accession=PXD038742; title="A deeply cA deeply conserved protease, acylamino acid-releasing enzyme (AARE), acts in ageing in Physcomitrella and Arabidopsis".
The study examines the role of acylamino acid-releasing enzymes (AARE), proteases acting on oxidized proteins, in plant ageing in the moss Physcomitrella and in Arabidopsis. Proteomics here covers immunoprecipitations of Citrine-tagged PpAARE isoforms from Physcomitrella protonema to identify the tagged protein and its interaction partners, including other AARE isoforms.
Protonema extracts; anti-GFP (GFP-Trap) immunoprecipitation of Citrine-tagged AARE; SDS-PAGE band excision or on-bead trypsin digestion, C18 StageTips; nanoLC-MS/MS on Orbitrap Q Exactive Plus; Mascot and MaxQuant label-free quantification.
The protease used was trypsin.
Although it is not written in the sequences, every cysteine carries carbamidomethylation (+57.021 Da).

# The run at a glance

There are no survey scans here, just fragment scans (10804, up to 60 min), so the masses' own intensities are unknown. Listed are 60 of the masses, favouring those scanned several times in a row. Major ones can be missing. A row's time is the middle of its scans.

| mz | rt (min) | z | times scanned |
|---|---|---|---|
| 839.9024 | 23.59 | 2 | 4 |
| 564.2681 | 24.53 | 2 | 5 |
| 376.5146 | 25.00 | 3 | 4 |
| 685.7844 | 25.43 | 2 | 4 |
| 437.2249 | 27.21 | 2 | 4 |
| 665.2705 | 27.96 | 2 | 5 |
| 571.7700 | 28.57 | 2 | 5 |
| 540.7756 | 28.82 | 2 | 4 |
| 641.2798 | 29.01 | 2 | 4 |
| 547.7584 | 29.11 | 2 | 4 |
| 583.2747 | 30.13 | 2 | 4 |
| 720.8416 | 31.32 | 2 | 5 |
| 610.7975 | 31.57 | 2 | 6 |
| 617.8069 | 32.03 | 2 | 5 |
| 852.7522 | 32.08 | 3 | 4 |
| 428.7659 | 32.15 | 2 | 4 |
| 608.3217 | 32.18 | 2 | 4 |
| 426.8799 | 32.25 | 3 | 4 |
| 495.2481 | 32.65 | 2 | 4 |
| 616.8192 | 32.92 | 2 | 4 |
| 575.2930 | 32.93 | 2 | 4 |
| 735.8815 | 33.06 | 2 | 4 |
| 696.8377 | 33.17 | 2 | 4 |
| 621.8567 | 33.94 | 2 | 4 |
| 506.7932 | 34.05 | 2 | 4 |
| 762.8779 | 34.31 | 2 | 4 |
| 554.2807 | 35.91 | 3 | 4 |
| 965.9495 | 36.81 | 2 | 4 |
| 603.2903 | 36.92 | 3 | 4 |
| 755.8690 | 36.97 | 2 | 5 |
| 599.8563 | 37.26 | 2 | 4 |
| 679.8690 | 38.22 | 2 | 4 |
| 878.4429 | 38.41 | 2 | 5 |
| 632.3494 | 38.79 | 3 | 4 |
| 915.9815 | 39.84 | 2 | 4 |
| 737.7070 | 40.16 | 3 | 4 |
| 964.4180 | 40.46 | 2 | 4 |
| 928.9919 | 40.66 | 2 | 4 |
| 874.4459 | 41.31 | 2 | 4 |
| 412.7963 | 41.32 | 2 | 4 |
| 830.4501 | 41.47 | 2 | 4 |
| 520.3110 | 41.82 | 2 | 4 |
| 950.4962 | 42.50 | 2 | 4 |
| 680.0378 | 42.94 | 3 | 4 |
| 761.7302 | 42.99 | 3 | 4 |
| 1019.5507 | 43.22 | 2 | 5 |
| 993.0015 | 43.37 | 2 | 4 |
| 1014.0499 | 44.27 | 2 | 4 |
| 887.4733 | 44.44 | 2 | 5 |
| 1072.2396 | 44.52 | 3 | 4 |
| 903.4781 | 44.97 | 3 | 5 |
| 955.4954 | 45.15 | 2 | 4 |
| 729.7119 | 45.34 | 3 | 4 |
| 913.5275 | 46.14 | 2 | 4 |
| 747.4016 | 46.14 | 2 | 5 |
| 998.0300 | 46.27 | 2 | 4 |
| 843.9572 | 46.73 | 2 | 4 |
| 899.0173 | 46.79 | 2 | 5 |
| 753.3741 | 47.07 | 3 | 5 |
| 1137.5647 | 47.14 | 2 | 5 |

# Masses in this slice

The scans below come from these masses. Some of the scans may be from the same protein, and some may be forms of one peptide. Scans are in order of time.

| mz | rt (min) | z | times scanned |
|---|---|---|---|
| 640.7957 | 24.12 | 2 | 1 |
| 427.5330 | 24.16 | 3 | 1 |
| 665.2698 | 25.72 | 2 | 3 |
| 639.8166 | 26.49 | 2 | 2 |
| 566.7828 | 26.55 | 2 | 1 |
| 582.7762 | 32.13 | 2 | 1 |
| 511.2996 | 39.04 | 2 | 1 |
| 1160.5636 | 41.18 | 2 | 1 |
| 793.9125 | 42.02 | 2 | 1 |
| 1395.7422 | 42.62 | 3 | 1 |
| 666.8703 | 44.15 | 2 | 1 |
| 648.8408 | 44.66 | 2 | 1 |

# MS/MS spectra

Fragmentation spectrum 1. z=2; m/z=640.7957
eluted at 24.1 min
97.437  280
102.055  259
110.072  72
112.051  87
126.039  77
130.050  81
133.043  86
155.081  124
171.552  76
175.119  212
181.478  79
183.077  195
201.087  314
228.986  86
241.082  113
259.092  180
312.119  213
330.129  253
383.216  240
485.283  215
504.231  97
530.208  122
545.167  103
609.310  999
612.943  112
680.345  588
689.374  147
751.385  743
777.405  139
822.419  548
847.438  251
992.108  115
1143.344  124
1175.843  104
Ions assigned: 175.119 [y1], 383.216 [y3], 609.310 [y5], 680.345 [y6], 751.385 [y7], 822.419 [y8], 201.087 [b2], 330.129 [b3], 530.208 [b5], 183.077 [b2-H2O], 312.119 [b3-H2O], 102.055 [a1], 241.082 [internal EE-H2O], 259.092 [internal EE], 110.072 [imm. H]
Potential peptides: {"EAEEAAAPEAHR": "99%"}

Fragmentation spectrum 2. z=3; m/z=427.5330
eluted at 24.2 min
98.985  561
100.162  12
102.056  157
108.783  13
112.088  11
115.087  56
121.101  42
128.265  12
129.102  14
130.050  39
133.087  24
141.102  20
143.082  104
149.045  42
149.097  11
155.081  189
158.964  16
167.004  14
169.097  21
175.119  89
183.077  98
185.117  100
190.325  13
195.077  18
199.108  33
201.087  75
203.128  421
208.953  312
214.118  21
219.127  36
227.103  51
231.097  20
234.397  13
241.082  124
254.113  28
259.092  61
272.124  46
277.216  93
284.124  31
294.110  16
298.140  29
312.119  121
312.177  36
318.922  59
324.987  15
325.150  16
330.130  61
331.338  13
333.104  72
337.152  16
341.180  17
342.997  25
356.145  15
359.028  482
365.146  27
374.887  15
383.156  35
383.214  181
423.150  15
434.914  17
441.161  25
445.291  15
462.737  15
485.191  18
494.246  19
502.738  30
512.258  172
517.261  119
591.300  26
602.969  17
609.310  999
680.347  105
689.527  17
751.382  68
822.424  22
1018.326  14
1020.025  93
Same neutral mass as scan 1, in a different charge state and at about the same time. Recurring here: scan 1's b2, b3, y1, y3, y5, y6, y7 and y8.
Ions assigned: 175.119 [y1], 312.177 [y2], 383.214 [y3], 512.258 [y4], 609.310 [y5], 680.347 [y6], 751.382 [y7], 822.424 [y8], 201.087 [b2], 330.130 [b3], 494.246 [y4-H2O], 591.300 [y5-H2O], 183.077 [b2-H2O], 312.119 [b3-H2O], 441.161 [b4-H2O], 102.056 [a1], 214.118 [internal AAA], 254.113 [internal EAA-H2O], 272.124 [internal EAA], 298.140 [internal APE], 112.088 [imm. R-NH3]
Potential peptides: {"EAEEAAAPEAHR": "99%"}

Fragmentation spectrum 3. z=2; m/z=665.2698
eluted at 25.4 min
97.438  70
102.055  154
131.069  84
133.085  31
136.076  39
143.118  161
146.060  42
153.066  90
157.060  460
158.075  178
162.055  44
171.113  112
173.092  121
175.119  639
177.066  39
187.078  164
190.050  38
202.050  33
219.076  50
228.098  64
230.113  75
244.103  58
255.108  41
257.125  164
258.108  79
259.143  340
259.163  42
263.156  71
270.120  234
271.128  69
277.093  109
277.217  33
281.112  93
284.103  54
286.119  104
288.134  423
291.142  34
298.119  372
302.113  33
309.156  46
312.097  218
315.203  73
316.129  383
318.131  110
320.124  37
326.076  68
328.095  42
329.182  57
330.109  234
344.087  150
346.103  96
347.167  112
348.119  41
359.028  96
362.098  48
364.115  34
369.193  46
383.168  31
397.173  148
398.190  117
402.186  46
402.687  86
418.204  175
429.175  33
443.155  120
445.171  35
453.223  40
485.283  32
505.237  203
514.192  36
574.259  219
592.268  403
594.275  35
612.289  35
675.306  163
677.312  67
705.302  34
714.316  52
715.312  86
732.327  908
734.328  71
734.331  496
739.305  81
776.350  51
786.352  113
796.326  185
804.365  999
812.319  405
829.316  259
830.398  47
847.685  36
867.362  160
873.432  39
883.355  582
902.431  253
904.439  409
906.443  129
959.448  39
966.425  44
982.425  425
Ions assigned: none
Potential peptides: unknown

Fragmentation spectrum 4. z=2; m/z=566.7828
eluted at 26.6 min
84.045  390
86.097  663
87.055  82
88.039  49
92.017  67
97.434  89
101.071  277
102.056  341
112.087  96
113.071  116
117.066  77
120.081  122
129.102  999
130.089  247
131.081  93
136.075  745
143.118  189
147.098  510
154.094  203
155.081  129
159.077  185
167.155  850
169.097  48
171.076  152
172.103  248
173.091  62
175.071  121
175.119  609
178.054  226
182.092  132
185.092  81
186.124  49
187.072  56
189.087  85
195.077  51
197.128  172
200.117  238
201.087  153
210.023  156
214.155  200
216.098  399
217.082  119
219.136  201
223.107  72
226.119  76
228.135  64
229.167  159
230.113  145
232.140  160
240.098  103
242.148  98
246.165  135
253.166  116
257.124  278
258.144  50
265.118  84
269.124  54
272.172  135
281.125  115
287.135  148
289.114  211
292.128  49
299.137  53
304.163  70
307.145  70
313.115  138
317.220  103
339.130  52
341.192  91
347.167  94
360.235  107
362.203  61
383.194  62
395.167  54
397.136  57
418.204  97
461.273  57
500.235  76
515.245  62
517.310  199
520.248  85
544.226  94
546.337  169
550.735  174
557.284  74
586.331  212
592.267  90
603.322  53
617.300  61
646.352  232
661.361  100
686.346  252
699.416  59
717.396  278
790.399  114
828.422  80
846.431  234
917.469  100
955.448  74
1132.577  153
Ions assigned: 175.119 [y1], 517.310 [y5], 646.352 [y6], 717.396 [y7], 846.431 [y8], 917.469 [y9], 216.098 [b3], 287.135 [b4], 828.422 [y8-H2O], 269.124 [b4-H2O], 117.066 [a2], 84.045 [imm. E-H2O], 86.097 [imm. L/I], 102.056 [imm. E], 112.087 [imm. R-NH3]
Potential peptides: {"SGAAEAEGTIAR": "99%"}

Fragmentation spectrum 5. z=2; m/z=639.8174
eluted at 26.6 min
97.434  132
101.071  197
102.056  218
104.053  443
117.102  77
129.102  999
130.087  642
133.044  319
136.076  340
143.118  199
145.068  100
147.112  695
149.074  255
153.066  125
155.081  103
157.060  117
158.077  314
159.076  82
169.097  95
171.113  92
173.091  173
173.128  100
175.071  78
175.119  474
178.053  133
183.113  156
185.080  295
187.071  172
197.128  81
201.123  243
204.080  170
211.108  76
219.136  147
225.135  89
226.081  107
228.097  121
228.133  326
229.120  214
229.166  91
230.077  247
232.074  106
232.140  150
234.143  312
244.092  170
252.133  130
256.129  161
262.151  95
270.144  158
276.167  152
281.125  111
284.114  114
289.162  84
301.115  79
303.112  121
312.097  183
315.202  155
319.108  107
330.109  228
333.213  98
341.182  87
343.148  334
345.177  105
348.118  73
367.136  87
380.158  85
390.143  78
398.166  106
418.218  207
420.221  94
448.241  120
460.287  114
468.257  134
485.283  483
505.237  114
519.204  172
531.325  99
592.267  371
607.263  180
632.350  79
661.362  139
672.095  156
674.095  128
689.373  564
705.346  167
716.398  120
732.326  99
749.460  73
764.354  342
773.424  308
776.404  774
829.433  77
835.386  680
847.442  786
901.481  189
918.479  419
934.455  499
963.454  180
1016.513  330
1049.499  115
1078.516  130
Ions assigned: none
Potential peptides: none found
Part of the spectrum fits: MQDQGNAAAITR/2 at m/z 638.31, with 175.119 [y1], 276.167 [y2], 460.287 [y4], 531.325 [y5], 773.424 [y8], 901.481 [y9], 1016.513 [y10]

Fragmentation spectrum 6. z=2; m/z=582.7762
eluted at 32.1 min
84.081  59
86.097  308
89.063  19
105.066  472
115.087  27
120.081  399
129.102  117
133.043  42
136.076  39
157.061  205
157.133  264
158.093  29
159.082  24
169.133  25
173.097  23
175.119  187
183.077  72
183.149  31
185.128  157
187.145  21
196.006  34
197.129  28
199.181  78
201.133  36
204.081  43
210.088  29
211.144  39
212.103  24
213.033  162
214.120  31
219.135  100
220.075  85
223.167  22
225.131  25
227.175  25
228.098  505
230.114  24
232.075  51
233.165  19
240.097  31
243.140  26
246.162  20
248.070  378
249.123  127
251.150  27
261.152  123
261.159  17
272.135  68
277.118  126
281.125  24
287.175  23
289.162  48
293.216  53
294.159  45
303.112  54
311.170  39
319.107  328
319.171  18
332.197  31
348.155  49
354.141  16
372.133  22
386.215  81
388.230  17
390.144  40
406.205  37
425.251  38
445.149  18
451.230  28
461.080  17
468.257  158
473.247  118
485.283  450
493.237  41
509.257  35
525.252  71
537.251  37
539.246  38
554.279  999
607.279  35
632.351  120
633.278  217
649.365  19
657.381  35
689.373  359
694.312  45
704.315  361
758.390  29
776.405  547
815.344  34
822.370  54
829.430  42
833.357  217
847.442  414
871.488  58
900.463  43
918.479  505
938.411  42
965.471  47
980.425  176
Ions assigned: 175.119 [y1], 386.215 [y4], 473.247 [y5], 633.278 [y6], 704.315 [y7], 833.357 [y8], 980.425 [y9], 185.128 [b2], 332.197 [b3], 158.093 [y1-NH3], 815.344 [y8-H2O], 157.133 [a2], 212.103 [internal GPG], 319.107 [internal ACS], 348.155 [internal FEA], 86.097 [imm. L/I], 120.081 [imm. F], 133.043 [imm. C(cam)]
Potential peptides: {"ALFEACSGPGR": "98%"}
Looks chimeric with: GAVNPLVTTAGASNSSGSR/3 at m/z 582.63, with 319.171 [y3], 406.205 [y4], 493.237 [y5], 607.279 [y6], 694.312 [y7], 822.370 [y9]

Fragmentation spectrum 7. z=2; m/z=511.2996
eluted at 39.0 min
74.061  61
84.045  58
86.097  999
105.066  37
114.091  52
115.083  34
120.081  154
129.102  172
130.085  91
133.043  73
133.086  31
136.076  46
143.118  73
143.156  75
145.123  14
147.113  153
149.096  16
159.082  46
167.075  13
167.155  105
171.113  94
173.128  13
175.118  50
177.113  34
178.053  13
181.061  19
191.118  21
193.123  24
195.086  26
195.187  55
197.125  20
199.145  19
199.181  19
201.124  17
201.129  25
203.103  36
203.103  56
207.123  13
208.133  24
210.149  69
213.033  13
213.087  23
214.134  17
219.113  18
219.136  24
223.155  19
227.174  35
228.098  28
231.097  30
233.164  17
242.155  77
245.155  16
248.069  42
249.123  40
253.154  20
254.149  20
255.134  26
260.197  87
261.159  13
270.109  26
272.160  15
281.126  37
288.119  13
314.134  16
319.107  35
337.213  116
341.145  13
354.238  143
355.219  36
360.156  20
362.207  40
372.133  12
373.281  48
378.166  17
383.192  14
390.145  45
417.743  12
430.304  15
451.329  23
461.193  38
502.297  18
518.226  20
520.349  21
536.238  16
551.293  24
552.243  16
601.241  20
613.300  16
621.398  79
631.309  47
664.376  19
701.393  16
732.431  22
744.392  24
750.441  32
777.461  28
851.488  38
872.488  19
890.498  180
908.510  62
Ions assigned: 147.113 [y1], 260.197 [y2], 373.281 [y3], 520.349 [y4], 621.398 [y5], 750.441 [y6], 851.488 [y7], 908.510 [y8], 171.113 [b2], 272.160 [b3], 129.102 [y1-H2O], 130.085 [y1-NH3], 732.431 [y6-H2O], 890.498 [y8-H2O], 254.149 [b3-H2O], 383.192 [b4-H2O], 631.309 [b6-H2O], 744.392 [b7-H2O], 143.118 [a2], 502.297 [precursor-H2O++], 199.181 [internal LL-CO], 203.103 [internal TE-CO], 213.087 [internal TE-H2O], 227.174 [internal LL], 231.097 [internal TE], 233.164 [internal FL-CO], 249.123 [internal TF], 261.159 [internal FL], 270.109 [internal GTE-H2O], 288.119 [internal GTE], 360.156 [internal ETF-H2O], 362.207 [internal TFL], 378.166 [internal ETF], 74.061 [imm. T], 84.045 [imm. E-H2O], 86.097 [imm. L/I], 120.081 [imm. F]
Potential peptides: {"LGTETFLLK": "99%"}

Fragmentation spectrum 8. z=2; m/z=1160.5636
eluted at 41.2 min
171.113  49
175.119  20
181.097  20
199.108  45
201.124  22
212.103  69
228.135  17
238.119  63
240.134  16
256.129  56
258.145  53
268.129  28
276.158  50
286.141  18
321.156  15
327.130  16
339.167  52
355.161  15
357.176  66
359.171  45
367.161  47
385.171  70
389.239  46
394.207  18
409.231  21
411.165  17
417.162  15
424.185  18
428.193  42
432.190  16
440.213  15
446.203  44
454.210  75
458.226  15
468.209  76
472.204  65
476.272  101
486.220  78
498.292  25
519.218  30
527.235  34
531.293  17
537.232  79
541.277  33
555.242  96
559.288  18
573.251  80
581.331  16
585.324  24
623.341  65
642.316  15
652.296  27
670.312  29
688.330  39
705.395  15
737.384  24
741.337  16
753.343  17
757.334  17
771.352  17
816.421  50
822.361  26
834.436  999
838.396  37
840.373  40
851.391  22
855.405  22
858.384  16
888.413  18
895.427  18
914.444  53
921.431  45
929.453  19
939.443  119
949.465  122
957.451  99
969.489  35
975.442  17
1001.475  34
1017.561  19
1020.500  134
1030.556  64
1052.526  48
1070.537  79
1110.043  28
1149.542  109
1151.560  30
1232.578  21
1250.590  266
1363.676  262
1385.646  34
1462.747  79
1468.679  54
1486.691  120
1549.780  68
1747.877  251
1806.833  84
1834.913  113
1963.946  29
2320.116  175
Ions assigned: 276.158 [y2], 389.239 [y3], 476.272 [y4], 623.341 [y5], 737.384 [y6], 834.436 [y7], 949.465 [y8], 1020.500 [y9], 1149.542 [y10], 1250.590 [y11], 1363.676 [y12], 1462.747 [y13], 1549.780 [y14], 1747.877 [y16], 1834.913 [y17], 1963.946 [y18], 1110.043 [y21++], 199.108 [b2], 256.129 [b3], 357.176 [b4], 486.220 [b5], 573.251 [b6], 771.352 [b8], 858.384 [b9], 957.451 [b10], 1070.537 [b11], 1486.691 [b15], 258.145 [y2-H2O], 816.421 [y7-H2O], 1232.578 [y11-H2O], 181.097 [b2-H2O], 238.119 [b3-H2O], 339.167 [b4-H2O], 468.209 [b5-H2O], 555.242 [b6-H2O], 652.296 [b7-H2O], 753.343 [b8-H2O], 840.373 [b9-H2O], 939.443 [b10-H2O], 1052.526 [b11-H2O], 1468.679 [b15-H2O], 171.113 [a2], 228.135 [a3], 458.226 [a5], 929.453 [a10], 1151.560 [precursor-H2O++], 2320.116 [precursor], 201.124 [internal SI], 212.103 [internal PN], 268.129 [internal SPT-H2O], 286.141 [internal SPT], 327.130 [internal DPN], 359.171 [internal PNF], 385.171 [internal PGTE], 417.162 [internal TEAD], 446.203 [internal PNFS], 472.204 [internal PGTES], 498.292 [internal PTSVI], 559.288 [internal PNFSI], 688.330 [internal PNFSIE]
Potential peptides: {"TPGTESPTSVITEADPNFSIEK": "99%"}

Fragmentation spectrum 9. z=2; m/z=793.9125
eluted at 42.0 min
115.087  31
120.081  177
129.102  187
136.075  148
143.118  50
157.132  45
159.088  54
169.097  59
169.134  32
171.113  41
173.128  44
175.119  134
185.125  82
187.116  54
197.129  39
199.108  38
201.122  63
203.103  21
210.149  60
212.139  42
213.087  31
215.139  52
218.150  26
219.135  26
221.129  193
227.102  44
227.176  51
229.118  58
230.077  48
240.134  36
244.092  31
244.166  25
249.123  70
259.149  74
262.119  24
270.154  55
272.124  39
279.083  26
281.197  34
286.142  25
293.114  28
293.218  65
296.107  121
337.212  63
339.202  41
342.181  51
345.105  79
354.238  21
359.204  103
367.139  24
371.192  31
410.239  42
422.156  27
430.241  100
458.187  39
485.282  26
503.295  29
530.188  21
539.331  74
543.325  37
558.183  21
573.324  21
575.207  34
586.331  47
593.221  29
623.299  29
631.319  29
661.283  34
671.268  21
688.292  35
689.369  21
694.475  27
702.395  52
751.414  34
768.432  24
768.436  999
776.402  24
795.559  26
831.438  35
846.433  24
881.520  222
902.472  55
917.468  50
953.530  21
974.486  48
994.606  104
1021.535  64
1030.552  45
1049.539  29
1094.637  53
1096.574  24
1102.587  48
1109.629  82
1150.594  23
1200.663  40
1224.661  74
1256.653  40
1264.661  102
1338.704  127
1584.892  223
Ions assigned: 175.119 [y1], 359.204 [y3], 430.241 [y4], 543.325 [y5], 768.436 [y7], 881.520 [y8], 994.606 [y9], 1109.629 [y10], 1224.661 [y11], 1338.704 [y12], 249.123 [b2], 593.221 [b5], 342.181 [y3-NH3], 751.414 [y7-NH3], 575.207 [b5-H2O], 688.292 [b6-H2O], 221.129 [a2], 169.097 [internal AP], 201.122 [internal DL-CO], 227.176 [internal LL], 229.118 [internal DL], 230.077 [internal ND], 262.119 [internal FN], 339.202 [internal LPQ], 345.105 [internal NDD], 410.239 [internal PQLA], 458.187 [internal NDDL], 120.081 [imm. F]
Potential peptides: {"TFNDDLLPQLAPSR": "99%"}

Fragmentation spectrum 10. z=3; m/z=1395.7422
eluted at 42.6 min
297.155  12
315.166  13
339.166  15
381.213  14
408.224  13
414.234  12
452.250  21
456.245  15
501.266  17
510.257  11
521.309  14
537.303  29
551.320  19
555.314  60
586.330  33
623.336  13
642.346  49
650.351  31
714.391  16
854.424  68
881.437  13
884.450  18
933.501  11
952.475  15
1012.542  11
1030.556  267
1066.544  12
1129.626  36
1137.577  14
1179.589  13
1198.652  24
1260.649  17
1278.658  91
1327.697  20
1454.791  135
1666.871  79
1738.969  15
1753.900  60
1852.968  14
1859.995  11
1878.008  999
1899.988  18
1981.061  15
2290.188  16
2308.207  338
Ions assigned: none
Potential peptides: no peptide assigned

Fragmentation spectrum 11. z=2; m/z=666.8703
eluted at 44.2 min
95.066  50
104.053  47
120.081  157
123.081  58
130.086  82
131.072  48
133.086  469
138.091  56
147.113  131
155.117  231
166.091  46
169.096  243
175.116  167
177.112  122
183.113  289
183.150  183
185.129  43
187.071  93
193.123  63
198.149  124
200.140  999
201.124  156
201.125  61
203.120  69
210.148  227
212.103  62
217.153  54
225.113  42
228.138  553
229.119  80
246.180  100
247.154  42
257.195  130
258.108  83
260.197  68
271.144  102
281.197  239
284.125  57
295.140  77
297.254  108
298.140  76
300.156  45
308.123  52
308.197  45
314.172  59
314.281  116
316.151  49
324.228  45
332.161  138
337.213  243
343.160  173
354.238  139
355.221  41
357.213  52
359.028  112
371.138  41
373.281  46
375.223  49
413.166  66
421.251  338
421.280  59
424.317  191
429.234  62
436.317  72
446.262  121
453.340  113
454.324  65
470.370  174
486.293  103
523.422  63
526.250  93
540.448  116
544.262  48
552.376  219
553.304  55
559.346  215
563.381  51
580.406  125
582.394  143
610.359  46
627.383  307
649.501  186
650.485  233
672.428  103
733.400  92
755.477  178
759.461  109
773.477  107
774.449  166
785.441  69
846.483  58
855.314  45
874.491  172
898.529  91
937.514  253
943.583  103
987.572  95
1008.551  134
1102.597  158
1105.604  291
Ions assigned: 175.116 [y1], 627.383 [y5], 774.449 [y6], 937.514 [y7], 1008.551 [y8], 1105.604 [y9], 553.304 [y9++], 610.359 [y5-NH3], 200.140 [a2], 324.228 [internal PLL], 332.161 [internal PAY], 120.081 [imm. F]
Potential peptides: {"NLPAYFPLLER": "99%"}
Looks chimeric with: NLDLDSIIAEVK/2 at m/z 665.37, with 147.113 [y1], 246.180 [y2], 343.160 [b3], 375.223 [y3], 446.262 [y4], 559.346 [y5], 672.428 [y6], 759.461 [y7], 874.491 [y8], 987.572 [y9], 1102.597 [y10]

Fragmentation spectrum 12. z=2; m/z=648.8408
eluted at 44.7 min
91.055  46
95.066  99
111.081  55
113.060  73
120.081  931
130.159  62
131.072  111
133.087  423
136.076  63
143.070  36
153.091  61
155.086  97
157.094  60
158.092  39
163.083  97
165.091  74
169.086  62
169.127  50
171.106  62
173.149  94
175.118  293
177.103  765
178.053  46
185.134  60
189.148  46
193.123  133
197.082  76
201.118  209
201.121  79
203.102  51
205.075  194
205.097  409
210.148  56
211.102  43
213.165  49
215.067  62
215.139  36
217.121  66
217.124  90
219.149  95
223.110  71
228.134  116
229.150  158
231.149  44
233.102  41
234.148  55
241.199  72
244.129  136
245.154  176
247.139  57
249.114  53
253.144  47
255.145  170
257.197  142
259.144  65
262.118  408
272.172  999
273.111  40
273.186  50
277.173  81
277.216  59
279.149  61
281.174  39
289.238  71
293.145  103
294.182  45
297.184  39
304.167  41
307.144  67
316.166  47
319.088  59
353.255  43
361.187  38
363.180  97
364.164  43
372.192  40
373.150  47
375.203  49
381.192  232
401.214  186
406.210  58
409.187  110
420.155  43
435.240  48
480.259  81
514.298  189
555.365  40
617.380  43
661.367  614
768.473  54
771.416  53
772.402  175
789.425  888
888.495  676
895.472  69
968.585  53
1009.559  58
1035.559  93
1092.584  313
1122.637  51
Ions assigned: 175.118 [y1], 272.172 [y2], 401.214 [y3], 514.298 [y4], 661.367 [y5], 789.425 [y6], 888.495 [y7], 1035.559 [y8], 1092.584 [y9], 205.097 [b2], 262.118 [b3], 409.187 [b4], 158.092 [y1-NH3], 255.145 [y2-NH3], 771.416 [y6-H2O], 772.402 [y6-NH3], 177.103 [a2], 381.192 [a4], 228.134 [internal VQ], 304.167 [internal GFV], 375.203 [internal FVQ], 120.081 [imm. F]
Potential peptides: {"GFGFVQFLEPR": "99%"}

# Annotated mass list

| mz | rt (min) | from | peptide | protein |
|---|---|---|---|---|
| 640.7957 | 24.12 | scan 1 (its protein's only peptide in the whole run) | EAEEAAAPEAHR | Uncharacterized protein (A0A7I4BWR1) (rests on one peptide) |
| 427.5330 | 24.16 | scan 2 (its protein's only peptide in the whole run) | EAEEAAAPEAHR | Uncharacterized protein (A0A7I4BWR1) (rests on one peptide) |
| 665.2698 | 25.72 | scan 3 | not assigned | - |
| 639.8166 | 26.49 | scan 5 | not assigned | - |
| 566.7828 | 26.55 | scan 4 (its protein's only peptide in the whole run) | SGAAEAEGTIAR | Uncharacterized protein (A0A7I4DIC5) (rests on one peptide) |
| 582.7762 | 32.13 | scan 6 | ALFEACSGPGR | Uncharacterized protein (A0A2K1II68) |
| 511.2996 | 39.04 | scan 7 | LGTETFLLK | Uncharacterized protein (A0A2K1II68) |
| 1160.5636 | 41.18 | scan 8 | TPGTESPTSVITEADPNFSIEK | Uncharacterized protein (A0A2K1II68) |
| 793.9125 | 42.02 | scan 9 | TFNDDLLPQLAPSR | Uncharacterized protein (A0A2K1II68) |
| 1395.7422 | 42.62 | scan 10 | not assigned | - |
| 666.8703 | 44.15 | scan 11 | NLPAYFPLLER | Uncharacterized protein (A0A2K1II68) |
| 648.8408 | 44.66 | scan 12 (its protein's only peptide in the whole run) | GFGFVQFLEPR | SCL42 (rests on one peptide) |

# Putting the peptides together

- Scans 6, 7, 8, 9 and 11: 5 peptides of Uncharacterized protein (LOC112275924, A0A2K1II68, Physcomitrium patens). These scans cover residues 545-569, 903-924 and 1029-1048 of its 1219 residues.